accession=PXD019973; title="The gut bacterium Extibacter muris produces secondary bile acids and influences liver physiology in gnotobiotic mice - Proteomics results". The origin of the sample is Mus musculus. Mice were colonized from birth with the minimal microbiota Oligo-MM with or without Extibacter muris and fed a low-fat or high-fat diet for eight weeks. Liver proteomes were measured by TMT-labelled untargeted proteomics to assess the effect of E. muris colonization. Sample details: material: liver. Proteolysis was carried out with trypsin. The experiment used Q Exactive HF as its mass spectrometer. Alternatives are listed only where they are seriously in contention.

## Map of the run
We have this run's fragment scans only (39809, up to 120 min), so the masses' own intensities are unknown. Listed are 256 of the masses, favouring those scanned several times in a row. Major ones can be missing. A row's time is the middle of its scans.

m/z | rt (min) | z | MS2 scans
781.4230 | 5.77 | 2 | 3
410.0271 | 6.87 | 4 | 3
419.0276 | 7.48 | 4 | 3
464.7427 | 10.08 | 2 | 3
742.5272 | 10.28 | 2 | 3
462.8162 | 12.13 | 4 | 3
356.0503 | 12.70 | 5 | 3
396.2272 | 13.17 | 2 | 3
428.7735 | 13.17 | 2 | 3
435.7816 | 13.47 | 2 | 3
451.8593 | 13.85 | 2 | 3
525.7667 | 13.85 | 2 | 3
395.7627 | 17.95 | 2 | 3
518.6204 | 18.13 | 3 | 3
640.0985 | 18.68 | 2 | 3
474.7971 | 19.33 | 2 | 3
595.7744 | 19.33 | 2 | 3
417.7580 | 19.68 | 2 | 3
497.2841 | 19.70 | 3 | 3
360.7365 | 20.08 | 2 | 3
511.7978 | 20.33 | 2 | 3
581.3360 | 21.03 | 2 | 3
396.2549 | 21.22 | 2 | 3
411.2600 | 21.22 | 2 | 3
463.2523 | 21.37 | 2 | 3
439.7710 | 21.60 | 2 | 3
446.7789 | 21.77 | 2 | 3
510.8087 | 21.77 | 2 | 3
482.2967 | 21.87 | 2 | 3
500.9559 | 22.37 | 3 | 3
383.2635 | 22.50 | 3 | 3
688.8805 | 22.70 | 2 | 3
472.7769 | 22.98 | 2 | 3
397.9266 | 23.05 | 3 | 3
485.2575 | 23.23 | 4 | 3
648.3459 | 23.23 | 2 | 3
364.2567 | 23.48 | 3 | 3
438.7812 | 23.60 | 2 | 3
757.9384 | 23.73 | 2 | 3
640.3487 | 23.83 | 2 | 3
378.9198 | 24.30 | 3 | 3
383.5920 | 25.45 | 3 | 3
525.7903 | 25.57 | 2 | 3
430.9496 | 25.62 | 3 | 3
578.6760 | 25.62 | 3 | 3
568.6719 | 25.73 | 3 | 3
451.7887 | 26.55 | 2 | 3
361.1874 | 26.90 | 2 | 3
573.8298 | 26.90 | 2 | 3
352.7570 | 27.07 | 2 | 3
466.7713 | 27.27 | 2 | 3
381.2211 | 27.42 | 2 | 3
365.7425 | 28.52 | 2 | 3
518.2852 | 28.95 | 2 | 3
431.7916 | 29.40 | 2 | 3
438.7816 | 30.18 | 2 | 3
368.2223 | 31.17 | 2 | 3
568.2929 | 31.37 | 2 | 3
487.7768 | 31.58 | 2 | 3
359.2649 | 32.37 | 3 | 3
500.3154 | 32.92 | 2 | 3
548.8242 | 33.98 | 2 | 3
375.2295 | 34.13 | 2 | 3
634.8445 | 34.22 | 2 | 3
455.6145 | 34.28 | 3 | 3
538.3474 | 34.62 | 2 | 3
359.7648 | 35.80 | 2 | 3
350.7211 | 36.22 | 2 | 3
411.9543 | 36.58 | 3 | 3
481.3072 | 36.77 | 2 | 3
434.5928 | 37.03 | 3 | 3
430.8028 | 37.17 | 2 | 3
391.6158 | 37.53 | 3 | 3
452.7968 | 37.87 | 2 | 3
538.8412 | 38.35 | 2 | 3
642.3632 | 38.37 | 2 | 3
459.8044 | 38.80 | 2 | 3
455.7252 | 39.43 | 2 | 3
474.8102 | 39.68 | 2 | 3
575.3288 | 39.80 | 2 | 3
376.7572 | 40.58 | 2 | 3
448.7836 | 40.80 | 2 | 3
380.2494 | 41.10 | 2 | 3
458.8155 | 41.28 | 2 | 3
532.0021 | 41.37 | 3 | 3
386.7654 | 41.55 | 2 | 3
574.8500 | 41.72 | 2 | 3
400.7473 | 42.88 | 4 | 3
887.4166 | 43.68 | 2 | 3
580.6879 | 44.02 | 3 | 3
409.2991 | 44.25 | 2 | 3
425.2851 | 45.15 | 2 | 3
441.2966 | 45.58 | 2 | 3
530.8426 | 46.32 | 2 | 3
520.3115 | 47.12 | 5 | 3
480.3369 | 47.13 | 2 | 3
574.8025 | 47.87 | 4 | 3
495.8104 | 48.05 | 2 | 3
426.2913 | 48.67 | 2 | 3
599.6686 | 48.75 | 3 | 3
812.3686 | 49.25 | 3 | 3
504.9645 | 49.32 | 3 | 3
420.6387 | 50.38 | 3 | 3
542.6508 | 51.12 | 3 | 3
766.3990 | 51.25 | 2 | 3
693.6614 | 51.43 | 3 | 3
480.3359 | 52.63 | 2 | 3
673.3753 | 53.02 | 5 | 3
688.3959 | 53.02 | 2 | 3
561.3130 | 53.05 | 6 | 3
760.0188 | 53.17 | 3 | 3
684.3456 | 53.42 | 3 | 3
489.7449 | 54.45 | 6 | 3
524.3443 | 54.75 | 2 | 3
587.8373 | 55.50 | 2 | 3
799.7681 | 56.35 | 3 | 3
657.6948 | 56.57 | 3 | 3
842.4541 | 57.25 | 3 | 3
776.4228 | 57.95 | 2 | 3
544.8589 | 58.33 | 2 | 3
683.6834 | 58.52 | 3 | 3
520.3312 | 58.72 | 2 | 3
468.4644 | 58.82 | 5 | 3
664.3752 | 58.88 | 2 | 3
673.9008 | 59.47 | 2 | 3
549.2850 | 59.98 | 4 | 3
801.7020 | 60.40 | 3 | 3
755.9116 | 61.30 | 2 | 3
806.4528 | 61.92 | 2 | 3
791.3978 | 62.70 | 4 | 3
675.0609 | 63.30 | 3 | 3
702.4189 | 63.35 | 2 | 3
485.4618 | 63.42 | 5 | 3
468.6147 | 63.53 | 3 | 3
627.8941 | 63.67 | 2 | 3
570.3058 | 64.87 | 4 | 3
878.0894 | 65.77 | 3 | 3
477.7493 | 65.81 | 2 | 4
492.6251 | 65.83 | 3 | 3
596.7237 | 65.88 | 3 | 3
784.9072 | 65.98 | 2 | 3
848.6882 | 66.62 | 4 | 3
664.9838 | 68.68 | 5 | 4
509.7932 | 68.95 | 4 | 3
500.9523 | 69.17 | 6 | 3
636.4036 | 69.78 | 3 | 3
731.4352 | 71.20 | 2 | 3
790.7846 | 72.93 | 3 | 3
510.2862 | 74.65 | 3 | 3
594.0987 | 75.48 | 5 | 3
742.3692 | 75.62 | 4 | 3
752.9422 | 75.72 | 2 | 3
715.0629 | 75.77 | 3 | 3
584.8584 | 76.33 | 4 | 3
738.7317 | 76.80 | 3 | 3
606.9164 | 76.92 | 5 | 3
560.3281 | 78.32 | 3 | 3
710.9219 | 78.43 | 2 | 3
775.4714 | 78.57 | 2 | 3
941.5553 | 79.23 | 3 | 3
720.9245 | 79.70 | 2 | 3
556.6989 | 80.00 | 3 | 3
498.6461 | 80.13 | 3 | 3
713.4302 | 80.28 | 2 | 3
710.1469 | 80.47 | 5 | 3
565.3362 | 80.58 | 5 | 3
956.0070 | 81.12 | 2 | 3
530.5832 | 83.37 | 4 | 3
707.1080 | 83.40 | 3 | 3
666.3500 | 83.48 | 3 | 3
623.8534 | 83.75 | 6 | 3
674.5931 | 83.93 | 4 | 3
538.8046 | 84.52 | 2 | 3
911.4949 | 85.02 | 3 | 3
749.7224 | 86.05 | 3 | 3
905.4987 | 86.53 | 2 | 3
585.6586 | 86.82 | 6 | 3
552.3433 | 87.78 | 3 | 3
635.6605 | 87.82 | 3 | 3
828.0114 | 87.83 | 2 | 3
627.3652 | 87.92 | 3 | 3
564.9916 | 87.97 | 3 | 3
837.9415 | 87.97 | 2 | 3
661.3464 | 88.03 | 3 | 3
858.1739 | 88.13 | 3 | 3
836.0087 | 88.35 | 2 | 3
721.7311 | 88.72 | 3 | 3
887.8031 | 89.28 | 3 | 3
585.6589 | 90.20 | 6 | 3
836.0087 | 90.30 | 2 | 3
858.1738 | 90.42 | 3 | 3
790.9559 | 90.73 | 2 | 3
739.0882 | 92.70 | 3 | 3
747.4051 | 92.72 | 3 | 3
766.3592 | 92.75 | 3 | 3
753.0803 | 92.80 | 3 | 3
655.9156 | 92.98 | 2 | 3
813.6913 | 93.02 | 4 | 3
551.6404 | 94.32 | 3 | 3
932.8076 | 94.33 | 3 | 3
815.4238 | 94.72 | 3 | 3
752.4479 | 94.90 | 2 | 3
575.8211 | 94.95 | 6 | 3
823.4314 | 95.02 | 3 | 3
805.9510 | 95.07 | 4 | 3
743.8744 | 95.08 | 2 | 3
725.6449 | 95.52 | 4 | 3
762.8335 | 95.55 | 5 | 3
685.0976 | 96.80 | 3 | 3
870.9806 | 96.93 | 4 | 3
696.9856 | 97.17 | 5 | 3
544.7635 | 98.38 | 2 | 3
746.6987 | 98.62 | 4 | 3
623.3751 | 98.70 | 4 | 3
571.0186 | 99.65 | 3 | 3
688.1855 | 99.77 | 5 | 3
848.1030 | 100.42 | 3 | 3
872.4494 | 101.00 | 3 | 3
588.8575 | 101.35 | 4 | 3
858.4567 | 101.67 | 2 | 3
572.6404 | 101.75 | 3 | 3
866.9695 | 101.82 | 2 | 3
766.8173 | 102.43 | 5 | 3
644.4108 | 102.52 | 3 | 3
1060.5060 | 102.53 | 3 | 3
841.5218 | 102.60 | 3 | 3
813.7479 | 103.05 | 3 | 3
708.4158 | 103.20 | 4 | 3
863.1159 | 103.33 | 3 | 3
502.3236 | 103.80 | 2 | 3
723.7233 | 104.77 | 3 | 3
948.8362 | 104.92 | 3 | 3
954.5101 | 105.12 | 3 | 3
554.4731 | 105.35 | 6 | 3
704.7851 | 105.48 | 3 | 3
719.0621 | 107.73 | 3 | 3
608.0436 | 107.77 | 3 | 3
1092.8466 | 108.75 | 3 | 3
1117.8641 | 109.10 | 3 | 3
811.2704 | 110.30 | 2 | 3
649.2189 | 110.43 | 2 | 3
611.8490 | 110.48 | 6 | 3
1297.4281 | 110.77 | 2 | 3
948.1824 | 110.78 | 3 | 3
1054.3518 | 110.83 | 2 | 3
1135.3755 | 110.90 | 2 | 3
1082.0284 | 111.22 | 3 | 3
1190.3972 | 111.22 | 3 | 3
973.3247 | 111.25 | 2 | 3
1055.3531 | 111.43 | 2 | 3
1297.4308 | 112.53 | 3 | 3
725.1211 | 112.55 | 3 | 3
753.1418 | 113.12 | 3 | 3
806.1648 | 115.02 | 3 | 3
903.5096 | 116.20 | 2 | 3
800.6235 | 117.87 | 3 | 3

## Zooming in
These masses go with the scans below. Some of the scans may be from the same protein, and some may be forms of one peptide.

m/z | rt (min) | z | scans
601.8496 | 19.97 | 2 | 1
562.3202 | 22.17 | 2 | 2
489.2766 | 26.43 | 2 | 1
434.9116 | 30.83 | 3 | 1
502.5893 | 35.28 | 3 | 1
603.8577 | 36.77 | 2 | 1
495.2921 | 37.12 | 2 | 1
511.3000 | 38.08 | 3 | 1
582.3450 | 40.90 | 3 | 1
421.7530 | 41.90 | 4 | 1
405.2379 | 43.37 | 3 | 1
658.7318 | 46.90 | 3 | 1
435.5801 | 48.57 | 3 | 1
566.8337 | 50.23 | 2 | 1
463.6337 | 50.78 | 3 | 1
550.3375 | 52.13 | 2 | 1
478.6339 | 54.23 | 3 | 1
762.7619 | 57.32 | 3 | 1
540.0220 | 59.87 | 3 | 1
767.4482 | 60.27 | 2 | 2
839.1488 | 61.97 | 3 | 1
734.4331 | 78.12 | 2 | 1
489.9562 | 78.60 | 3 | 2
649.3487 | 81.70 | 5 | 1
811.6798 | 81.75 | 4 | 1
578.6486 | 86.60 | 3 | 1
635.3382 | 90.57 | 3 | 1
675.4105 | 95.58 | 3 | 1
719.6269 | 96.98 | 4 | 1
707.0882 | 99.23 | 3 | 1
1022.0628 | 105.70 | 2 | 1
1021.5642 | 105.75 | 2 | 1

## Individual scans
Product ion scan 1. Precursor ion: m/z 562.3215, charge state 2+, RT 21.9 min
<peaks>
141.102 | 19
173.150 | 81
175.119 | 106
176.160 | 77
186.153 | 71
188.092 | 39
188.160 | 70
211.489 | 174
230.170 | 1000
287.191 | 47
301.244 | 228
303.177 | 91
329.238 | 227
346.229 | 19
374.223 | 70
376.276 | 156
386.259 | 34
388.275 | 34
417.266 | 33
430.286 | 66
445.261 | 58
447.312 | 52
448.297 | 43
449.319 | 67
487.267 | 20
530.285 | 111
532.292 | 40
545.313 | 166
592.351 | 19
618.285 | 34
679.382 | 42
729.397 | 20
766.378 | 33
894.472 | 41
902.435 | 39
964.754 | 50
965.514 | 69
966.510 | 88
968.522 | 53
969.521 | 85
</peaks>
Identified fragments: whole tag (230.170), b1 (287.191), a2 (346.229), b2 (374.223), y1 (376.276), a3 (417.266), b3 (445.261), b4 (532.292), y3 (592.351), y4 (679.382)
Best match: (tmt)-GSASSEK(tmt) (0.90)
Source protein: Electron transfer flavoprotein subunit alpha, mitochondrial (Etfa, Q99LC5) (or a close relative)

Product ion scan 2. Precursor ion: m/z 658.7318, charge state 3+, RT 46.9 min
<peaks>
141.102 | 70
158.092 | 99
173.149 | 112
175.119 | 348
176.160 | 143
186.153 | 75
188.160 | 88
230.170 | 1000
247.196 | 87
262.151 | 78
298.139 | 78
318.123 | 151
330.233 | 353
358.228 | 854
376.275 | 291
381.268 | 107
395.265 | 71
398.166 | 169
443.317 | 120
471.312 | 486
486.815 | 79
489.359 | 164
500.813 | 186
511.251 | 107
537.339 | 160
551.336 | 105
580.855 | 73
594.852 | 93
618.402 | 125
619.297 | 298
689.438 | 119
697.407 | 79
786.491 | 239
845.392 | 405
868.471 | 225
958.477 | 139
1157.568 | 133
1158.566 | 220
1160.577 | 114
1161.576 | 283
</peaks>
Identified fragments: whole tag (230.170), y1 (376.275), b3²⁺ (395.265), y2 (489.359), b5²⁺ (500.813), b6²⁺ (551.336), b7²⁺ (594.852), y3 (618.402), y4 (689.438), y5 (786.491)
Best match: (tmt)-TK(tmt)TPNTSPAELK(tmt) (0.99)
Source protein: Vitamin D-binding protein (Gc, P21614)
Another precursor seems to contribute: (tmt)-QLPEGNIC(cam)R [z=2] - y1 (175.119), b2 (471.312), y5 (619.297), b4 (697.407), y7 (845.392), b6 (868.471), y8 (958.477)

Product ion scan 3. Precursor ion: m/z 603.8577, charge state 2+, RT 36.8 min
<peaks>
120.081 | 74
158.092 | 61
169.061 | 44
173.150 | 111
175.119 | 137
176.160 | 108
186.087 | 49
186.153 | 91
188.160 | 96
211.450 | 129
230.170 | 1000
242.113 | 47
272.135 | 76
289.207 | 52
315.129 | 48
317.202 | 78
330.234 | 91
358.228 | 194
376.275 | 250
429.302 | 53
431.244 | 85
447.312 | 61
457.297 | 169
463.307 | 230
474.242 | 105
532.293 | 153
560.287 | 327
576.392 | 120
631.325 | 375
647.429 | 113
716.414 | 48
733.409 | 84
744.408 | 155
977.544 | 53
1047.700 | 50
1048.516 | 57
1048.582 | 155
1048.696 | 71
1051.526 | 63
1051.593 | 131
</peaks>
Identified fragments: whole tag (230.170), a1 (289.207), internal NEA (315.129), b1 (317.202), y1 (376.275), b2 (431.244), y2 (463.307), a3 (532.293), b3 (560.287), y3 (576.392), b4 (631.325), y4 (647.429), a5 (716.414), b5 (744.408)
Best match: (tmt)-SNEAISK(tmt) (0.99)
Source protein: 2-hydroxyacyl-CoA lyase 1 (Hacl1, Q9QXE0)

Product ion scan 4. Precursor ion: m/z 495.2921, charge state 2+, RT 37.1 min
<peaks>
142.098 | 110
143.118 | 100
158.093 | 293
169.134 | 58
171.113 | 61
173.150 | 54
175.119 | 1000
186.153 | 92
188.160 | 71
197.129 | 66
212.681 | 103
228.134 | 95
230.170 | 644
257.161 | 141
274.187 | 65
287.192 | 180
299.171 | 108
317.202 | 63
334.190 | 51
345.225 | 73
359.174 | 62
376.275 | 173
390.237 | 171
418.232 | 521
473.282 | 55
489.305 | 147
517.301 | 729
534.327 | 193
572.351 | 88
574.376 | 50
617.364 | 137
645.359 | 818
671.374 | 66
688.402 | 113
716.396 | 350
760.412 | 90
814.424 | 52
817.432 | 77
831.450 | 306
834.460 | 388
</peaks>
Identified fragments: internal AV-CO (143.118), y1-NH3 (158.093), internal AV (171.113), y1 (175.119), internal VQ (228.134), whole tag (230.170), y2-NH3 (257.161), y2 (274.187), b1 (287.192), internal VQA (299.171), y3 (345.225), internal MVQ (359.174), a2 (390.237), b2 (418.232), y4 (473.282), a3 (489.305), b3 (517.301), y5 (572.351), a4 (617.364), b4 (645.359), a5 (688.402), b5 (716.396)
Best match: (tmt)-GMVQAVR (0.99)
Source protein: Cytosolic 10-formyltetrahydrofolate dehydrogenase (Aldh1l1, Q8R0Y6)

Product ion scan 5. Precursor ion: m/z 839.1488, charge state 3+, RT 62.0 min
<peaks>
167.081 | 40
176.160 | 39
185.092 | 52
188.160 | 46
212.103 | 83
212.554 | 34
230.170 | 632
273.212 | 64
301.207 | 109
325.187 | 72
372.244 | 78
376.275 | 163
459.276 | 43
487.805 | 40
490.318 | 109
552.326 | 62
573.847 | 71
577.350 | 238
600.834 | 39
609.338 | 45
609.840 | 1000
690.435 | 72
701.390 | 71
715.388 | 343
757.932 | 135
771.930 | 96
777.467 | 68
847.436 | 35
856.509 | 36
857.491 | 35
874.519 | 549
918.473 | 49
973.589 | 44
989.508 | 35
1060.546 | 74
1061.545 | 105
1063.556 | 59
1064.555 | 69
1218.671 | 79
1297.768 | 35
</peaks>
Identified fragments: internal PS-H2O (167.081), internal PS (185.092), internal PN (212.103), whole tag (230.170), a1 (273.212), b1 (301.207), internal PNL (325.187), b2 (372.244), y1 (376.275), b3 (459.276), b6²⁺ (487.805), y2 (490.318), b7²⁺ (552.326), y3 (577.350), b8-H2O²⁺ (600.834), b8²⁺ (609.840), y4 (690.435), b10²⁺ (715.388), b11²⁺ (771.930), y5 (777.467), y6-H2O (856.509), y6-NH3 (857.491), y6 (874.519), y7 (973.589), b8 (1218.671), y10 (1297.768)
Best match: (tmt)-AASGTK(tmt)EDPNLVPSISNK(tmt) (0.99)
Source protein: Cytochrome c oxidase subunit 5B, mitochondrial (Cox5b, P19536)

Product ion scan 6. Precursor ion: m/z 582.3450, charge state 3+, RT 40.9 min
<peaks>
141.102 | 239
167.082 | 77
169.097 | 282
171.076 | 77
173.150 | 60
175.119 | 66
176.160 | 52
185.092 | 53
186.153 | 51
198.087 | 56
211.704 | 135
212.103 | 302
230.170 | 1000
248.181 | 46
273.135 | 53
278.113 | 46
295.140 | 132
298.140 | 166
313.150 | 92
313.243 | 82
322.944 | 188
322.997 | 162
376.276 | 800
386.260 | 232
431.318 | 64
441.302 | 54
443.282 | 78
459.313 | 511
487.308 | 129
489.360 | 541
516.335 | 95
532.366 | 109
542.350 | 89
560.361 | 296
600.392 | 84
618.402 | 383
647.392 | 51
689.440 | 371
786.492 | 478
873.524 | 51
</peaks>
Compared with scan 2, this peptide measures about 229.16 Da lighter. Recurring here: scan 2's y1, y2, y3, y4 and y5.
Identified fragments: internal PA-CO (141.102), internal SP-H2O (167.082), internal PA (169.097), internal SP (185.092), internal PN (212.103), whole tag (230.170), internal TPN-H2O (295.140), internal PAE (298.140), internal TPN (313.150), y1 (376.276), a2 (431.318), b2-H2O (441.302), b2 (459.313), y2 (489.360), a3 (532.366), b3-H2O (542.350), b3 (560.361), y3-H2O (600.392), y3 (618.402), y4 (689.440), y5 (786.492), y6 (873.524)
Best match: TK(tmt)TPNTSPAELK(tmt) (0.99)
Source protein: Vitamin D-binding protein (Gc, P21614)

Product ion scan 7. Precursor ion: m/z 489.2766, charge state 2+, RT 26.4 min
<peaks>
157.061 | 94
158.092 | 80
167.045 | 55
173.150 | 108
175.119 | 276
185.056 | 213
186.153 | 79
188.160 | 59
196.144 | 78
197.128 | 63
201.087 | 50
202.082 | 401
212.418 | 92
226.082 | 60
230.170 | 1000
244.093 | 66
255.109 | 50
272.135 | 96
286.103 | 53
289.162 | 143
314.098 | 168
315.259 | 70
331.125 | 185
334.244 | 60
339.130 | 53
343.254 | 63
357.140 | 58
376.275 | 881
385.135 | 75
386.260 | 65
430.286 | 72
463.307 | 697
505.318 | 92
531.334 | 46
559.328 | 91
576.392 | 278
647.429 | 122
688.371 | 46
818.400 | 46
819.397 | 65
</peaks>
Against scan 3, this peptide measures about 229.16 Da lighter. Recurring here: that scan's y1, y2, y3 and y4. Moved by the same mass: scan 3's b2 to 202.082, b3 to 331.125.
Identified fragments: b2-NH3 (185.056), internal EA (201.087), b2 (202.082), internal NE-H2O (226.082), whole tag (230.170), internal NE (244.093), b3-NH3 (314.098), b3 (331.125), y1 (376.275), b4-NH3 (385.135), y2 (463.307), y3 (576.392), y4 (647.429)
Best match: SNEAISK(tmt) (0.99)
Source protein: 2-hydroxyacyl-CoA lyase 1 (Hacl1, Q9QXE0)

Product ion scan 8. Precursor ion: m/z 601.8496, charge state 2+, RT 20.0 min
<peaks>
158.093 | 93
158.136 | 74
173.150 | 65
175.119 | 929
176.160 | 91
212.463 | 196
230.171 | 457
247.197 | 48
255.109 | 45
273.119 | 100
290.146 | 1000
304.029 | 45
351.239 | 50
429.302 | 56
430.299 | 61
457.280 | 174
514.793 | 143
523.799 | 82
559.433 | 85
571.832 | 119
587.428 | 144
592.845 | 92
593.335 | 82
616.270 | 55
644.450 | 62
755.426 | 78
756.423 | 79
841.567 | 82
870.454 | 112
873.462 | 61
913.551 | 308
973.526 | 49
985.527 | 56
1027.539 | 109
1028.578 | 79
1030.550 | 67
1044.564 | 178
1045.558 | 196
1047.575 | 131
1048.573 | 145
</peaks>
Identified fragments: y1-NH3 (158.093), y1 (175.119), whole tag (230.171), y2-NH3 (273.119), y2 (290.146), b5²⁺ (457.280), b6²⁺ (514.793), a1 (559.433), b1 (587.428), p-H2O²⁺ (592.845), p-NH3²⁺ (593.335), y6 (616.270), b2 (644.450), b5 (913.551), b6 (1028.578)
Best match: (tmt)-K(tmt)GGPDDR (0.95)
Source protein: Eukaryotic translation initiation factor 4H (Eif4h, Q9WUK2)

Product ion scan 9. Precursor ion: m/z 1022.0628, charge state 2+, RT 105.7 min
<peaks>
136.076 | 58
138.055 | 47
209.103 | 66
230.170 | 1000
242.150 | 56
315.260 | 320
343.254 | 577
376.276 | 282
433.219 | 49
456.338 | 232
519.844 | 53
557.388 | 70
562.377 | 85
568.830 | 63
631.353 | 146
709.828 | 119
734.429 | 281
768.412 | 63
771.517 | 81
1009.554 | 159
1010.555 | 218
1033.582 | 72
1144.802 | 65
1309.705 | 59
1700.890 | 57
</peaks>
Identified fragments: Imm-Y (136.076), internal HA (209.103), whole tag (230.170), internal QL (242.150), a1 (315.260), b1 (343.254), b2 (456.338), y7 (631.353), b4 (734.429), y8 (768.412), y10 (1009.554), y10 iso1 (1010.555), b7 (1033.582)
Best match: (tmt)-LLYDLADQLHAAVGASR via the M+1 peak (0.80) / (tmt)-LLYDLADQ(deam)LHAAVGASR (0.10)
Deamidation and a 13C precursor both add about 1 Da.
Source protein: Electron transfer flavoprotein subunit alpha, mitochondrial (Etfa, Q99LC5)

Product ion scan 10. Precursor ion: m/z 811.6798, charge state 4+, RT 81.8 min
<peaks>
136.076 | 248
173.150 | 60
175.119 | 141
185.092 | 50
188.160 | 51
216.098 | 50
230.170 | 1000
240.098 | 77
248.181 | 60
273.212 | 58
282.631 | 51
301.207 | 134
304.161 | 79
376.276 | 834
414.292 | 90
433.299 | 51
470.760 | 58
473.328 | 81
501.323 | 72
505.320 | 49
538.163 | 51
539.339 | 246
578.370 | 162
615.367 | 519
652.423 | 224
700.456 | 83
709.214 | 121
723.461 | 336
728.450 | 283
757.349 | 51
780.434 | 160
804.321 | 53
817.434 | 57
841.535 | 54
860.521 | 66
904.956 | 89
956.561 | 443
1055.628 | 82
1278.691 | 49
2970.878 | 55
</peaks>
Identified fragments: Imm-Y (136.076), whole tag (230.170), a1 (273.212), b1 (301.207), y1 (376.276), b2 (414.292), a3 (473.328), b3 (501.323), y2 (539.339), b4 (615.367), y3 (652.423), a5 (700.456), y4 (723.461), b5 (728.450), b6 (841.535), y5 (860.521), b7 (956.561), b8 (1055.628)
Best match: (tmt)-ALSNLIDVYHN(deam)YSNIQGNHHALYK(tmt) (0.65) / (tmt)-ALSNLIDVYHNYSN(deam)IQGNHHALYK(tmt) (0.15) / (tmt)-ALSNLIDVYHNYSNIQGN(deam)HHALYK(tmt) (0.05)
Source protein: Protein S100-A8 (S100a8, P27005)

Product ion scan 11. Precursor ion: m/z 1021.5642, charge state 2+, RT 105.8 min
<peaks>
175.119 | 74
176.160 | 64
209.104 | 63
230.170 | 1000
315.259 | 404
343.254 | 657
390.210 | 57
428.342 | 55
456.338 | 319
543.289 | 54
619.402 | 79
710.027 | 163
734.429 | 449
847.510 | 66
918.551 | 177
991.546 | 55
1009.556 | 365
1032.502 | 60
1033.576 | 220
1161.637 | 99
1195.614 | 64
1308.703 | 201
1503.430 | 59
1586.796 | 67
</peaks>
Identified fragments: y1 (175.119), internal HA (209.104), whole tag (230.170), a1 (315.259), b1 (343.254), y4 (390.210), a2 (428.342), b2 (456.338), y6-NH3 (543.289), b3 (619.402), b4 (734.429), b5 (847.510), b6 (918.551), y10-H2O (991.546), y10 (1009.556), b7 (1033.576), b8 (1161.637), y12 (1195.614), y13 (1308.703), y15 (1586.796)
Best match: (tmt)-LLYDLADQLHAAVGASR (0.99)
Source protein: Electron transfer flavoprotein subunit alpha, mitochondrial (Etfa, Q99LC5)

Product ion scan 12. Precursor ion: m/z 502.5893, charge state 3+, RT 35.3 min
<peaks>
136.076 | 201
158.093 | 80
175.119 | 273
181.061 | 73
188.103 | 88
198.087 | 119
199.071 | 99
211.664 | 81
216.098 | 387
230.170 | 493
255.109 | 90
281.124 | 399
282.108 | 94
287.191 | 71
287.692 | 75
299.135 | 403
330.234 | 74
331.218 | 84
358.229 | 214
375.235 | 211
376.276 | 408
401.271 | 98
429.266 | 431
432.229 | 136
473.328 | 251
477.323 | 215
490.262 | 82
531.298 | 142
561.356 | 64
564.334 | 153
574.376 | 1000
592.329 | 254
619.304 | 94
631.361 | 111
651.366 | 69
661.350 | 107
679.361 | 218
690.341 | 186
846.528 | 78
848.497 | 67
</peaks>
Identified fragments: Imm-Y (136.076), y1-NH3 (158.093), y1 (175.119), whole tag (230.170), b1 (287.191), a2 (330.234), b2 (358.229), y3 (375.235), a3 (401.271), b3 (429.266), y4 (490.262), a4 (564.334), b4 (592.329), y5 (619.304), a5 (651.366), b5-H2O (661.350), b5 (679.361), y6 (690.341)
Best match: (tmt)-GAAYSHAEDSIR (0.99)
Source protein: 2-hydroxyacyl-CoA lyase 1 (Hacl1, Q9QXE0)

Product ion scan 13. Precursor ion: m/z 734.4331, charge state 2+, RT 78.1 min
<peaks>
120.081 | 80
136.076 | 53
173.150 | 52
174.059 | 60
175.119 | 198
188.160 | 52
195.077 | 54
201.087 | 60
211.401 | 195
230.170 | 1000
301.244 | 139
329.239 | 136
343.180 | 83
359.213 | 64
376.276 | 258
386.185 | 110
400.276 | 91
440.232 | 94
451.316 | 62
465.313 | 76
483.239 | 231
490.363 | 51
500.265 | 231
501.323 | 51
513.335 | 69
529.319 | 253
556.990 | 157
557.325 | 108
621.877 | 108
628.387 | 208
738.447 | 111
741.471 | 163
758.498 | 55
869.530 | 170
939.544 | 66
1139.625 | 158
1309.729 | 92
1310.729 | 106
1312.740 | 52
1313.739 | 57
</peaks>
Identified fragments: y1 (175.119), internal AE (201.087), whole tag (230.170), a1 (301.244), b1 (329.239), y3-NH3 (386.185), b2 (400.276), y4-NH3 (483.239), y4 (500.265), a3 (501.323), b3 (529.319), b4 (628.387), b5 (741.471), b6 (869.530), y8 (939.544), y10 (1139.625)
Best match: (tmt)-VAEVLQVPPMR (0.99)
Source protein: NADH dehydrogenase [ubiquinone] flavoprotein 2, mitochondrial (Ndufv2, Q9D6J6)

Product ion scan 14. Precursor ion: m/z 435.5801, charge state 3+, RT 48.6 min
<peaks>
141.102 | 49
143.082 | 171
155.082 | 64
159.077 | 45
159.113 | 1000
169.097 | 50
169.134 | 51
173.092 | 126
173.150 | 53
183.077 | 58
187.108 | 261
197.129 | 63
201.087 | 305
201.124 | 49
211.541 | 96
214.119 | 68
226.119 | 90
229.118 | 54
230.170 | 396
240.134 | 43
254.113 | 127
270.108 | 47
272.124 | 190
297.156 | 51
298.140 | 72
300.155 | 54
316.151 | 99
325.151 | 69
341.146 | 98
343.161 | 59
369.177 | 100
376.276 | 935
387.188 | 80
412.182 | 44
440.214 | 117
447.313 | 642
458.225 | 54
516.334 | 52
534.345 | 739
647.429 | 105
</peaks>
Identified fragments: internal AA (143.082), internal SA (159.077), a2 (159.113), b2-H2O (169.097), internal EA-CO (173.092), internal EA-H2O (183.077), b2 (187.108), internal EA (201.087), internal LS (201.124), internal AAA (214.119), internal VE (229.118), whole tag (230.170), internal EAA-H2O (254.113), internal EAA (272.124), b3-H2O (298.140), internal VEA (300.155), b3 (316.151), internal EAAA (343.161), b4-H2O (369.177), y1 (376.276), b4 (387.188), b5-H2O (440.214), y2 (447.313), b5 (458.225), y3-H2O (516.334), y3 (534.345), y4 (647.429)
Best match: SVEAAAELSAK(tmt) (0.99)
Source protein: Ptms protein (Ptms, Q66JR8)

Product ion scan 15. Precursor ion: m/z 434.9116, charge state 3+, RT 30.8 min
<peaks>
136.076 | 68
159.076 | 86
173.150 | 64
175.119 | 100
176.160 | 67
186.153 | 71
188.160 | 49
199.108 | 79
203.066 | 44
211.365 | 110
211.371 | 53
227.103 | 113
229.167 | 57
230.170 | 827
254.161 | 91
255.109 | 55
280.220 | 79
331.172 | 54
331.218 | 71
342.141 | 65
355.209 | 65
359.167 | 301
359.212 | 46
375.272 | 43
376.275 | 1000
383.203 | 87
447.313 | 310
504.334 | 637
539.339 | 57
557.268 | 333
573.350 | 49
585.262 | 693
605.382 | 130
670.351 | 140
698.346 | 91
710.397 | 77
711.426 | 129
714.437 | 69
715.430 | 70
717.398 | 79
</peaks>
Identified fragments: internal TG (159.076), internal PE-CO (199.108), b2 (203.066), internal PE (227.103), whole tag (230.170), internal RP (254.161), a3 (331.172), b3-NH3 (342.141), b3 (359.167), y1 (376.275), internal RPE (383.203), y2 (447.313), y3 (504.334), a5 (557.268), b5 (585.262), y4 (605.382), a6 (670.351), b6 (698.346)
Best match: SDRPELTGAK(tmt) (0.99)
Source protein: Electron transfer flavoprotein subunit alpha, mitochondrial (Etfa, Q99LC5)

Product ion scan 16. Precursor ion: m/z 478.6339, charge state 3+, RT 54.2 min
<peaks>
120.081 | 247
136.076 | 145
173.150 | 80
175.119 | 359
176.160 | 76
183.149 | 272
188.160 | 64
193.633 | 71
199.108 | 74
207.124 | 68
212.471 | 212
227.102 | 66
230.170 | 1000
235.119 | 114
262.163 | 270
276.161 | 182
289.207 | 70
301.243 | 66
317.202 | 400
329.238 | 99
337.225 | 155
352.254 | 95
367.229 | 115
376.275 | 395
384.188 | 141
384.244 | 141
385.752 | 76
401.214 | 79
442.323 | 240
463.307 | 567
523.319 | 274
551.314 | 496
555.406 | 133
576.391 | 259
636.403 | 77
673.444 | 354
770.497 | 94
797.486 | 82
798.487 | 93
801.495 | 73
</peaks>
Identified fragments: internal PH-CO (207.124), whole tag (230.170), internal PH (235.119), b3²⁺ (276.161), a1 (289.207), b1 (317.202), y4²⁺ (337.225), y1 (376.275), y5²⁺ (385.752), y2 (463.307), a3 (523.319), b3 (551.314), y3 (576.391), y4 (673.444), y5 (770.497)
Best match: (tmt)-SPHLPPLSK(tmt) (0.99)
Source protein: OCIA domain-containing protein 2 (Ociad2, Q9D8W7)

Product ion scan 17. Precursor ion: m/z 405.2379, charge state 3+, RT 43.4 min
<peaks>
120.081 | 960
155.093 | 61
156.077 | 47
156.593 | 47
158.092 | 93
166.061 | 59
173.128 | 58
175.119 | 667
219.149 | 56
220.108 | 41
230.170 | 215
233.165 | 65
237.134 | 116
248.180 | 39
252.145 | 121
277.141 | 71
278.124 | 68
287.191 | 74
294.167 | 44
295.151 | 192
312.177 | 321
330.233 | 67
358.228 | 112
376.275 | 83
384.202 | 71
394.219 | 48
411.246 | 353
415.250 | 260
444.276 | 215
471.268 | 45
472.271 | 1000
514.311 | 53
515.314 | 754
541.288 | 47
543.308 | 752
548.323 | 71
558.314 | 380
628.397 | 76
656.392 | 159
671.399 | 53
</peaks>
Identified fragments: Imm-F (120.081), y2²⁺ (156.593), y1-NH3 (158.092), y1 (175.119), whole tag (230.170), internal VH (237.134), b1 (287.191), y2-H2O (294.167), y2-NH3 (295.151), y2 (312.177), a2 (330.233), b2 (358.228), internal FVH (384.202), y3-NH3 (394.219), y3 (411.246), b3 (415.250), a4 (444.276), b4 (472.271), a5 (515.314), y4-NH3 (541.288), b5 (543.308), y4 (558.314), a6 (628.397), b6 (656.392), y5 (671.399)
Best match: (tmt)-GAGGALFVHR (0.99)
Source protein: NADH dehydrogenase [ubiquinone] flavoprotein 2, mitochondrial (Ndufv2, Q9D6J6)

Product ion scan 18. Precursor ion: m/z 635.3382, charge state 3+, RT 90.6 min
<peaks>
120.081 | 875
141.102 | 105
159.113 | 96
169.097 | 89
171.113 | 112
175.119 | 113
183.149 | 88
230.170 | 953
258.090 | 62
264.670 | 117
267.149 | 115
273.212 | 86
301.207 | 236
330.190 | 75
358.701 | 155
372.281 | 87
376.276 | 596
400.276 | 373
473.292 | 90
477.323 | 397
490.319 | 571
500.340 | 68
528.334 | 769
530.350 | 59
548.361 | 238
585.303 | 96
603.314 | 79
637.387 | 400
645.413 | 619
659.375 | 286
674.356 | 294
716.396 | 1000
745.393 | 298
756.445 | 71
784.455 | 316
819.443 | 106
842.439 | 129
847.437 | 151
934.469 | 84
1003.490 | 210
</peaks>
Identified fragments: Imm-F (120.081), whole tag (230.170), a1 (273.212), b1 (301.207), a2 (372.281), y1 (376.276), b2 (400.276), y2-NH3 (473.292), y2 (490.319), a3 (500.340), b3 (528.334), y3 (637.387), b4 (659.375), b5 (716.396), y4 (784.455), a6 (819.443), b6 (847.437), b7 (934.469), b8-H2O (1003.490)
Best match: (tmt)-AVQMGMSSVFFNK(tmt) (0.90)
Source protein: Cytosolic 10-formyltetrahydrofolate dehydrogenase (Aldh1l1, Q8R0Y6)

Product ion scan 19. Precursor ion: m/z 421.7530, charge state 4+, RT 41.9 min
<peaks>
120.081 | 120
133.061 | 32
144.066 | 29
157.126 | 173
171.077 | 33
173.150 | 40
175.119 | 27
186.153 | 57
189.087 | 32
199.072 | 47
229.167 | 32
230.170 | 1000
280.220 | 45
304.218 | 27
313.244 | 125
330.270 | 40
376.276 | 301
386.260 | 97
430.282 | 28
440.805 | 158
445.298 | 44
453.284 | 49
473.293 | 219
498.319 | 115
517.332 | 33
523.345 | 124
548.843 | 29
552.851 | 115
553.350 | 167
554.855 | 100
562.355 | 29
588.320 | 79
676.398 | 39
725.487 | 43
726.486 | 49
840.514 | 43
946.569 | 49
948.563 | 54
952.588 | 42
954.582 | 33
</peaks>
Identified fragments: Imm-F (120.081), whole tag (230.170), y1 (376.276), y3²⁺ (440.805), a2 (445.298), b2 (473.293), y4²⁺ (498.319), y2 (523.345), y5²⁺ (548.843), b3 (588.320)
Best match: DK(tmt)DTDK(tmt)FK(tmt) (0.99)
Source protein: Eukaryotic translation initiation factor 4H (Eif4h, Q9WUK2)

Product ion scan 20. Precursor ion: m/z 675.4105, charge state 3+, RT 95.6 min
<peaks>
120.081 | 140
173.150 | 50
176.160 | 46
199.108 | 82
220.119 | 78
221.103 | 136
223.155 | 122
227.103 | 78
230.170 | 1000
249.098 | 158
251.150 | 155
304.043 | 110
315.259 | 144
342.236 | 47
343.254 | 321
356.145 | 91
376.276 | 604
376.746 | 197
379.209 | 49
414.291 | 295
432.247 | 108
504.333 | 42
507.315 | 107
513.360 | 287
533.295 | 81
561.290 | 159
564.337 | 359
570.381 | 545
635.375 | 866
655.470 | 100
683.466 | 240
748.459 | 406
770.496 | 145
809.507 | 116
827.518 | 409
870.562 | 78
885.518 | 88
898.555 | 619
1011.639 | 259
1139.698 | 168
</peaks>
Identified fragments: internal HL-CO (223.155), whole tag (230.170), internal HL (251.150), a1 (315.259), b1 (343.254), y1 (376.276), internal IQH (379.209), b2 (414.291), y2 (507.315), b3 (513.360), y3 (564.337), b4 (570.381), y4 (635.375), a5 (655.470), b5 (683.466), y5 (748.459), b6 (770.496), b7-H2O (809.507), b7 (827.518), a8 (870.562), y6 (885.518), b8 (898.555), b9 (1011.639), b10 (1139.698)
Best match: (tmt)-IAVGISGAIQHLAGMK(tmt) (0.99)
Source protein: Electron transfer flavoprotein subunit alpha, mitochondrial (Etfa, Q99LC5)

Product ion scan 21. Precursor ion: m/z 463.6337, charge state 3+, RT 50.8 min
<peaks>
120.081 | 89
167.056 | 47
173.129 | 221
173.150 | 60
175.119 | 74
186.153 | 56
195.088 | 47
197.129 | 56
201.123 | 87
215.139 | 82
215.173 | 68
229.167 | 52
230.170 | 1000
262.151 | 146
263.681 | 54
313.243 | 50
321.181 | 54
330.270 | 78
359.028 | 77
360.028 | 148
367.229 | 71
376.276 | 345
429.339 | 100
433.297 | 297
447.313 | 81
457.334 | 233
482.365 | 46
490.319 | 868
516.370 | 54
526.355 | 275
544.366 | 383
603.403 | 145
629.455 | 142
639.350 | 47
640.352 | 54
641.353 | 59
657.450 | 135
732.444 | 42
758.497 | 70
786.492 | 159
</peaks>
Identified fragments: internal SL-CO (173.129), internal SL (201.123), whole tag (230.170), b3-H2O²⁺ (263.681), a1 (330.270), y1 (376.276), a2 (429.339), y2 (433.297), b2 (457.334), y3 (490.319), a3 (516.370), b3-H2O (526.355), b3 (544.366), y4 (603.403), a4 (629.455), b4 (657.450), y5 (732.444), a5 (758.497), b5 (786.492)
Best match: K(tmt)VSLELGGK(tmt) (0.95)
Source protein: Cytosolic 10-formyltetrahydrofolate dehydrogenase (Aldh1l1, Q8R0Y6) (or a close relative)

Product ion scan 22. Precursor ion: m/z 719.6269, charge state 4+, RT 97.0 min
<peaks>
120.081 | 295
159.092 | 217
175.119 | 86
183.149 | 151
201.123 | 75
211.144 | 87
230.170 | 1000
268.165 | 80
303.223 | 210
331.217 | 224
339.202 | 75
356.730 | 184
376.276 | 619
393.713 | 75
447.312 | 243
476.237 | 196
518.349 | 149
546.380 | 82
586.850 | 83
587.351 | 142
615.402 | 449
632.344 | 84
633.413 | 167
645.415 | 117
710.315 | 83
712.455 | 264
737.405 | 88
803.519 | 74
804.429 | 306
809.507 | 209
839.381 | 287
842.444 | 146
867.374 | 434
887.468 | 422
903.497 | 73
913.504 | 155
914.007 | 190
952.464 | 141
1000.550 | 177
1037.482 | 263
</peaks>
Identified fragments: Imm-F (120.081), Imm-W (159.092), internal LP-CO (183.149), internal LP (211.144), whole tag (230.170), y5²⁺ (356.730), y1 (376.276), y2 (447.312), b2 (476.237), y3 (518.349), y4 (615.402), y5 (712.455), y6 (809.507), a5 (839.381), b5 (867.374), b7 (1037.482)
Best match: (tmt)-MDFEDLGLVDWEHHLPPPAAK(tmt) (0.90)
Source protein: E3 ubiquitin-protein ligase RNF181 (Rnf181, Q9CY62)

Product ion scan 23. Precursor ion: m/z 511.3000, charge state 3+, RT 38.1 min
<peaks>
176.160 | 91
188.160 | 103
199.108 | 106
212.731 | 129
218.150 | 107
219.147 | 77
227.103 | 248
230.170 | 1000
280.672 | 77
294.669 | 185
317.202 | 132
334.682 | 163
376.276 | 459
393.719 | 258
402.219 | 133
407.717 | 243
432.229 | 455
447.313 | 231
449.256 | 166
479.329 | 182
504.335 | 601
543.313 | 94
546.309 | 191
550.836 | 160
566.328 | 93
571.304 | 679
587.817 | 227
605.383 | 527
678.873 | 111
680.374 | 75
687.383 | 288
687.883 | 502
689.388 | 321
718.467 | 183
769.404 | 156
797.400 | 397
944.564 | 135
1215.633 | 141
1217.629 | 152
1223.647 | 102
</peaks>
Against scan 15, the neutral mass is about 229.17 Da heavier. Shared peaks include that scan's y1, y2, y3 and y4. Moved by the same mass: scan 15's b2 to 432.229.
Identified fragments: internal PE-CO (199.108), internal PE (227.103), whole tag (230.170), b3²⁺ (294.669), b1 (317.202), b4-NH3²⁺ (334.682), y1 (376.276), b5²⁺ (407.717), b2 (432.229), y2 (447.313), y3 (504.335), y8²⁺ (550.836), b3-NH3 (571.304), y4 (605.383), y5 (718.467), b5-NH3 (797.400), y7 (944.564)
Best match: (tmt)-SDRPELTGAK(tmt) (0.99)
Source protein: Electron transfer flavoprotein subunit alpha, mitochondrial (Etfa, Q99LC5)

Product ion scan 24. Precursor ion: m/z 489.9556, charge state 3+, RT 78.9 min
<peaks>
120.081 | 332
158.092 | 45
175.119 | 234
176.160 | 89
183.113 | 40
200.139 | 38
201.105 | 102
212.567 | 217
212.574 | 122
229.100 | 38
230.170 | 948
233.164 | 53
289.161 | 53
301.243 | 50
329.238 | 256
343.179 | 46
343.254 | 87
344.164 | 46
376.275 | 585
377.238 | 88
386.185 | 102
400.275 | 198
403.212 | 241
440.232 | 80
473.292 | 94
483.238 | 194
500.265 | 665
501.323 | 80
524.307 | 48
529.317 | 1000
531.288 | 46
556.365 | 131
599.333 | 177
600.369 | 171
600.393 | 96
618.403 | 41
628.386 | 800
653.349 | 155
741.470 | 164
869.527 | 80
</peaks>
Same neutral mass as scan 13, in a different charge state. The peaks in common include scan 13's b1, b2, b3, b4, b5, b6, y1 and y4.
Identified fragments: y1-NH3 (158.092), y1 (175.119), internal PM-CO (201.105), internal PM (229.100), whole tag (230.170), a1 (301.243), b1 (329.238), y3-NH3 (386.185), b2 (400.275), y3 (403.212), y4-NH3 (483.238), y4 (500.265), a3 (501.323), b3 (529.317), y5 (599.333), a4 (600.393), b4 (628.386), b5 (741.470), b6 (869.527)
Best match: (tmt)-VAEVLQVPPMR (0.99)
Source protein: NADH dehydrogenase [ubiquinone] flavoprotein 2, mitochondrial (Ndufv2, Q9D6J6)

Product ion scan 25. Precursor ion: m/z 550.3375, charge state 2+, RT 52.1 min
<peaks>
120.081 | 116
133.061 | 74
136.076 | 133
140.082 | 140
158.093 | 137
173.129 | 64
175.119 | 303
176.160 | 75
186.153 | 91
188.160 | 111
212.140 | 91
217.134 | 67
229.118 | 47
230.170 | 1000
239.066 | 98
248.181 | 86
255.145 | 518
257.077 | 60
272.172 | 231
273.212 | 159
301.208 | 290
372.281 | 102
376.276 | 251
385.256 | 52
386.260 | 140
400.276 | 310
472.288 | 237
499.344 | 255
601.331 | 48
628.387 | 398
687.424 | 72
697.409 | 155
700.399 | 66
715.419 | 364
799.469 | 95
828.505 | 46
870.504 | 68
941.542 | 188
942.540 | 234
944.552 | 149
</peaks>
Identified fragments: y1-NH3 (158.093), y1 (175.119), internal VE (229.118), whole tag (230.170), y2-NH3 (255.145), y2 (272.172), a1 (273.212), b1 (301.208), a2 (372.281), y3 (385.256), b2 (400.276), y4 (472.288), b3 (499.344), y5 (601.331), b4 (628.387), a5 (687.424), b5-H2O (697.409), y6 (700.399), b5 (715.419), y7 (799.469), b6 (828.505)
Best match: (tmt)-AVVESLPR (0.99)
Source protein: E3 ubiquitin-protein ligase RNF181 (Rnf181, Q9CY62)

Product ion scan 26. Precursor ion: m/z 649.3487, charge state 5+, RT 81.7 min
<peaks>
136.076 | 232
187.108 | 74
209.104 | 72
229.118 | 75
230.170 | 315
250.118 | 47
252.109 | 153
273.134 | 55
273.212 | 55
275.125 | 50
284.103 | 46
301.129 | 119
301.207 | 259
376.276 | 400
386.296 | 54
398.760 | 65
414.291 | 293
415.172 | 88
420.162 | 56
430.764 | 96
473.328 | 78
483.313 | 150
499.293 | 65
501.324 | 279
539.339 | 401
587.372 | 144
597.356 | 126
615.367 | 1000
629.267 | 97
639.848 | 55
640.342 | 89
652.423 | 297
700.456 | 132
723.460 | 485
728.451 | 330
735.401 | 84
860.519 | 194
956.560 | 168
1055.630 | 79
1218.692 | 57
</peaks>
Identified fragments: Imm-Y (136.076), internal HA (209.104), internal ID (229.118), whole tag (230.170), internal HN (252.109), internal YH-CO (273.134), a1 (273.212), internal HH (275.125), internal YH (301.129), b1 (301.207), y1 (376.276), a2 (386.296), b2 (414.291), internal YHN (415.172), y5²⁺ (430.764), a3 (473.328), b3-H2O (483.313), y6²⁺ (499.293), b3 (501.324), y2 (539.339), a4 (587.372), b4-H2O (597.356), b4 (615.367), y9-NH3²⁺ (640.342), y3 (652.423), a5 (700.456), y4 (723.460), b5 (728.451), b11²⁺ (735.401), y5 (860.519), b7 (956.560), b8 (1055.630), b9 (1218.692)
Best match: (tmt)-ALSNLIDVYHNYSNIQGNHHALYK(tmt) (0.99)
Source protein: Protein S100-A8 (S100a8, P27005)

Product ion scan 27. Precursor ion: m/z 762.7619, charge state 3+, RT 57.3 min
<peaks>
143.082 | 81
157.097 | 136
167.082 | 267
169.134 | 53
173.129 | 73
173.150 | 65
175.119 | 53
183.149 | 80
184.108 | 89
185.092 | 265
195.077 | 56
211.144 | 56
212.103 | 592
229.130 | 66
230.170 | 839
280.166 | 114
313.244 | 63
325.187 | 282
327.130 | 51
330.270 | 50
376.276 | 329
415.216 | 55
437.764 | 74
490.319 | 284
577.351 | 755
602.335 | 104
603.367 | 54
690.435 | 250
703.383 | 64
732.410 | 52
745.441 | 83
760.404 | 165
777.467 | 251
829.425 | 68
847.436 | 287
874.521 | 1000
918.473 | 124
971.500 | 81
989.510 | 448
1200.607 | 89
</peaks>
Relative to scan 5, the neutral mass is about 229.16 Da lighter. The peaks in common include that scan's y1, y2, y3, y4, y5 and y6. Shifted by that mass: scan 5's b2 to 143.082, b8 to 989.510.
Identified fragments: b2 (143.082), internal PS-CO (157.097), internal PS-H2O (167.082), internal PS (185.092), b3-H2O (212.103), whole tag (230.170), internal PNL (325.187), internal DPN (327.130), y1 (376.276), y6²⁺ (437.764), y2 (490.319), y3 (577.351), internal K(tmt)ED (602.335), internal SGTK(tmt) (603.367), y4 (690.435), internal TK(tmt)ED (703.383), b6 (745.441), y5 (777.467), y6 (874.521), b8-H2O (971.500), b8 (989.510), b10 (1200.607)
Best match: AASGTK(tmt)EDPNLVPSISNK(tmt) (0.99)
Source protein: Cytochrome c oxidase subunit 5B, mitochondrial (Cox5b, P19536)

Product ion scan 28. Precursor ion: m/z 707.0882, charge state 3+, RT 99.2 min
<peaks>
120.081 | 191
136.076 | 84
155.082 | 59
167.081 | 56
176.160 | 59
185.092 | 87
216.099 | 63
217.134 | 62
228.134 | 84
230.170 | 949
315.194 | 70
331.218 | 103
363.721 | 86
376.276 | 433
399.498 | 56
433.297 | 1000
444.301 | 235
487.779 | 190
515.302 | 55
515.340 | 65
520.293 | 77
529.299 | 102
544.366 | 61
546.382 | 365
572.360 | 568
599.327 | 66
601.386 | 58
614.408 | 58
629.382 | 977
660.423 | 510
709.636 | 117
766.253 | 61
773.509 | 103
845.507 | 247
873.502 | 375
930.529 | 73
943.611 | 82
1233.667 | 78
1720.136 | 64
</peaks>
Identified fragments: Imm-F (120.081), internal GP (155.082), internal LN (228.134), whole tag (230.170), b1 (331.218), y1 (376.276), y2 (433.297), b2 (444.301), a3 (544.366), y3 (546.382), b3 (572.360), a4 (601.386), b4 (629.382), y4 (660.423), y5 (773.509), a6 (845.507), b6 (873.502), y7 (943.611), b10 (1233.667)
Best match: (tmt)-TLQGPFTTTGLLNLGK(tmt) (0.99)
Source protein: 2-oxoadipate dehydrogenase complex component E1 (Dhtkd1, A2ATU0)

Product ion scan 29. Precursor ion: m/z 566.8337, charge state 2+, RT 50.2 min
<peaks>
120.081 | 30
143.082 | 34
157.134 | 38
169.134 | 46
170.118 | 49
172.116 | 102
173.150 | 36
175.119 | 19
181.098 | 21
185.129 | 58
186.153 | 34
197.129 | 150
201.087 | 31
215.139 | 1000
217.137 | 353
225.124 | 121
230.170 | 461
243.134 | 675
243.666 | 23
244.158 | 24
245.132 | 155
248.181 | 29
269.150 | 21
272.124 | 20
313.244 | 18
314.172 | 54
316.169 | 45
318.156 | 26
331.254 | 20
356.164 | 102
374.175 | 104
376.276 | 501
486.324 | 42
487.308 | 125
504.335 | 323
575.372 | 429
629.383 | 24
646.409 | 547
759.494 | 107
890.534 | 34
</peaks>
Identified fragments: internal AA (143.082), internal IA-CO (157.134), internal IA (185.129), a2 (215.139), internal IM-CO (217.137), b2-H2O (225.124), whole tag (230.170), b2 (243.134), internal IM (245.132), internal MIA (316.169), b3-H2O (356.164), b3 (374.175), y1 (376.276), y2-H2O (486.324), y2-NH3 (487.308), y2 (504.335), y3 (575.372), y4-NH3 (629.383), y4 (646.409), y5 (759.494), y6 (890.534)
Best match: EIMIAAQK(tmt) (0.99)
Source protein: Cytochrome c oxidase subunit 5B, mitochondrial (Cox5b, P19536)

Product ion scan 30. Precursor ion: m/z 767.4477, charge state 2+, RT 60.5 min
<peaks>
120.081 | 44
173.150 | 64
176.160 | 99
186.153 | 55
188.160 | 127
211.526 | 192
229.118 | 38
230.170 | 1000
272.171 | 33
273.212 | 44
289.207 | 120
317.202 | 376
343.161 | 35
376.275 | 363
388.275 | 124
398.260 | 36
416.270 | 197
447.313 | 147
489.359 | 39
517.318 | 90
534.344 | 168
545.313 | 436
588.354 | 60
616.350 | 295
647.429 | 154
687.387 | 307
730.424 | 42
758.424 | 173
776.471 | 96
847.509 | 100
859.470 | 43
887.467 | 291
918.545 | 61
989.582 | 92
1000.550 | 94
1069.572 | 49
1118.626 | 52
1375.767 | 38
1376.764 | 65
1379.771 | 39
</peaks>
Compared with scan 14, this peptide measures about 229.16 Da heavier. The peaks in common include that scan's y1, y2, y3 and y4. Shifted by that mass: scan 14's b2 to 416.270, b3 to 545.313, b4 to 616.350, b5 to 687.387.
Identified fragments: internal VE (229.118), whole tag (230.170), a1 (289.207), b1 (317.202), internal EAAA (343.161), y1 (376.275), a2 (388.275), b2-H2O (398.260), b2 (416.270), y2 (447.313), a3 (517.318), y3 (534.344), b3 (545.313), a4 (588.354), b4 (616.350), y4 (647.429), b5 (687.387), a6 (730.424), b6 (758.424), y5 (776.471), y6 (847.509), a7 (859.470), b7 (887.467), y7 (918.545), y8 (989.582), b8 (1000.550), b9-H2O (1069.572), y9 (1118.626)
Best match: (tmt)-SVEAAAELSAK(tmt) (0.99)
Source protein: Ptms protein (Ptms, Q66JR8)

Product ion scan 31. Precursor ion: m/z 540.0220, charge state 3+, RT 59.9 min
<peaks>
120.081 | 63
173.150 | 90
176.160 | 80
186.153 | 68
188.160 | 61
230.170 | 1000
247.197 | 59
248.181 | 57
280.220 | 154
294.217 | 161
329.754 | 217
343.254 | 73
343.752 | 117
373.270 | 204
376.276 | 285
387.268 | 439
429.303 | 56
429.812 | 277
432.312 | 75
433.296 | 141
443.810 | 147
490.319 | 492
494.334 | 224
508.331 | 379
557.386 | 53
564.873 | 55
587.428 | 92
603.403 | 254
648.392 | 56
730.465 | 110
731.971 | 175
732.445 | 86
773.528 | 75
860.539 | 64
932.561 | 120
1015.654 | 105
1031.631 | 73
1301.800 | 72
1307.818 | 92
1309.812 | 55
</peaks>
Against scan 21, this peptide measures about 229.16 Da heavier. The peaks in common include scan 21's y1, y2, y3, y4 and y5. Moved by the same mass: scan 21's b3 to 773.528, b5 to 1015.654.
Identified fragments: whole tag (230.170), b1²⁺ (294.217), b2²⁺ (343.752), y1 (376.276), b3²⁺ (387.268), y2 (433.296), b4²⁺ (443.810), y3 (490.319), b5²⁺ (508.331), b6²⁺ (564.873), b1 (587.428), y4 (603.403), y5 (732.445), b3 (773.528), y7 (932.561), b5 (1015.654), y8 (1031.631)
Best match: (tmt)-K(tmt)VSLELGGK(tmt) (0.99)
Source protein: Cytosolic 10-formyltetrahydrofolate dehydrogenase (Aldh1l1, Q8R0Y6) (or a close relative)

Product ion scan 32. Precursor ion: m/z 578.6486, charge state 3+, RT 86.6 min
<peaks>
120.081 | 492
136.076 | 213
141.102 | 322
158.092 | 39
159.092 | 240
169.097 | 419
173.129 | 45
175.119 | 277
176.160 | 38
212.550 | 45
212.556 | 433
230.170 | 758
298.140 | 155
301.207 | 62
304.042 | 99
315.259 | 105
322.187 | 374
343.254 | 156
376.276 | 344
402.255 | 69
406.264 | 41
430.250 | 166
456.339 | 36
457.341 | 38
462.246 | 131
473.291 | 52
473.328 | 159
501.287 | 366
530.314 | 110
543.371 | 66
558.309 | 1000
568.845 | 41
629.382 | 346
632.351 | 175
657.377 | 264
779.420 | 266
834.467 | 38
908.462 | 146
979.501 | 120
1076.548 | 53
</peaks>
Identified fragments: Imm-F (120.081), internal PA-CO (141.102), y1-NH3 (158.092), Imm-W (159.092), internal PA (169.097), y1 (175.119), whole tag (230.170), internal PAE (298.140), b1 (301.207), a2 (402.255), b2 (430.250), y3 (462.246), a3 (473.291), b3 (501.287), a4 (530.314), b4 (558.309), a5 (629.382), y5 (632.351), b5 (657.377), y6 (779.420), y7 (908.462), y8 (979.501), y9 (1076.548)
Best match: (tmt)-AEAGVPAEFGIWTR via the M+1 peak (0.99)
Source protein: a variant or close relative of Filamin-A (Flna, Q8BTM8)

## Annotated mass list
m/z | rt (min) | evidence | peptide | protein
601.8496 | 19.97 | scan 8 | (tmt)-K(tmt)GGPDDR | Eif4h
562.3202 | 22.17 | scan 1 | (tmt)-GSASSEK(tmt) | Etfa (or a close relative)
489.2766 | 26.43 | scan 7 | SNEAISK(tmt) | Hacl1
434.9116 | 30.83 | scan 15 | SDRPELTGAK(tmt) | Etfa
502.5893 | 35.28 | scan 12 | (tmt)-GAAYSHAEDSIR | Hacl1
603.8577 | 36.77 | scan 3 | (tmt)-SNEAISK(tmt) | Hacl1
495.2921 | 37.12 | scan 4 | (tmt)-GMVQAVR | Aldh1l1
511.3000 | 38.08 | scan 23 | (tmt)-SDRPELTGAK(tmt) | Etfa
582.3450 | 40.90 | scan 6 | TK(tmt)TPNTSPAELK(tmt) | Gc
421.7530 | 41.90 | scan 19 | DK(tmt)DTDK(tmt)FK(tmt) | Eif4h
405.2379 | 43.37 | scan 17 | (tmt)-GAGGALFVHR | Ndufv2
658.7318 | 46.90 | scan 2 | (tmt)-TK(tmt)TPNTSPAELK(tmt) | Gc
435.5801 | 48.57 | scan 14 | SVEAAAELSAK(tmt) | Ptms
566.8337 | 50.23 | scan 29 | EIMIAAQK(tmt) | Cox5b
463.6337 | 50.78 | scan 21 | K(tmt)VSLELGGK(tmt) | Aldh1l1 (or a close relative)
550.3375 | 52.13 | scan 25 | (tmt)-AVVESLPR | Rnf181
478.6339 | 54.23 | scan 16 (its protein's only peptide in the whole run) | (tmt)-SPHLPPLSK(tmt) | Ociad2 (rests on one peptide)
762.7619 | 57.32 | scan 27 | AASGTK(tmt)EDPNLVPSISNK(tmt) | Cox5b
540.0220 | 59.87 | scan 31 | (tmt)-K(tmt)VSLELGGK(tmt) | Aldh1l1 (or a close relative)
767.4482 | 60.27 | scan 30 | (tmt)-SVEAAAELSAK(tmt) | Ptms
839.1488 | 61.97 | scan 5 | (tmt)-AASGTK(tmt)EDPNLVPSISNK(tmt) | Cox5b
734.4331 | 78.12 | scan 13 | (tmt)-VAEVLQVPPMR | Ndufv2
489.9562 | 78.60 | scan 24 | (tmt)-VAEVLQVPPMR | Ndufv2
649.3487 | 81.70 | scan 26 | (tmt)-ALSNLIDVYHNYSNIQGNHHALYK(tmt) | S100a8
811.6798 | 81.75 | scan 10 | (tmt)-ALSNLIDVYHN(deam)YSNIQGNHHALYK(tmt) (uncertain) | S100a8
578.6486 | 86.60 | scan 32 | (tmt)-AEAGVPAEFGIWTR via the M+1 peak | a variant or close relative of Flna
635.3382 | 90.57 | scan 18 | (tmt)-AVQMGMSSVFFNK(tmt) | Aldh1l1
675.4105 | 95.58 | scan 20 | (tmt)-IAVGISGAIQHLAGMK(tmt) | Etfa
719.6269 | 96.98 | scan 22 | (tmt)-MDFEDLGLVDWEHHLPPPAAK(tmt) | Rnf181
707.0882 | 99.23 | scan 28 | (tmt)-TLQGPFTTTGLLNLGK(tmt) | Dhtkd1
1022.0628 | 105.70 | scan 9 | (tmt)-LLYDLADQLHAAVGASR via the M+1 peak (uncertain) | Etfa
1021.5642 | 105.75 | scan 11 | (tmt)-LLYDLADQLHAAVGASR | Etfa

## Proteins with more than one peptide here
- Scans 1, 9, 11, 15, 20 and 23: 4 peptides of Electron transfer flavoprotein subunit alpha, mitochondrial (Etfa, Q99LC5). These scans cover residues 181-187, 207-216, 233-249 and 276-291 of its 333 residues. 1 of the peptides could also come from a close relative.
- Scans 3, 7 and 12: 2 peptides of 2-hydroxyacyl-CoA lyase 1 (Hacl1, Q9QXE0). These scans cover residues 226-237 and 362-368 of its 581 residues.
- Scans 4, 18, 21 and 31: 3 peptides of Cytosolic 10-formyltetrahydrofolate dehydrogenase (Aldh1l1, Q8R0Y6). These scans cover residues 175-181, 669-677 and 691-703 of its 902 residues. 1 of the peptides could also come from a close relative.
- Scans 5, 27 and 29: 2 peptides of Cytochrome c oxidase subunit 5B, mitochondrial (Cox5b, P19536). These scans cover residues 49-56 and 68-85 of its 128 residues.
- Scans 8 and 19: 2 peptides of Eukaryotic translation initiation factor 4H (Eif4h, Q9WUK2). These scans cover residues 75-82 and 130-136 of its 248 residues.
- Scans 13, 17 and 24: 2 peptides of NADH dehydrogenase [ubiquinone] flavoprotein 2, mitochondrial (Ndufv2, Q9D6J6). These scans cover residues 32-41 and 100-110 of its 248 residues.
- Scans 22 and 25: 2 peptides of E3 ubiquitin-protein ligase RNF181 (Rnf181, Q9CY62). These scans cover residues 48-76 of its 165 residues.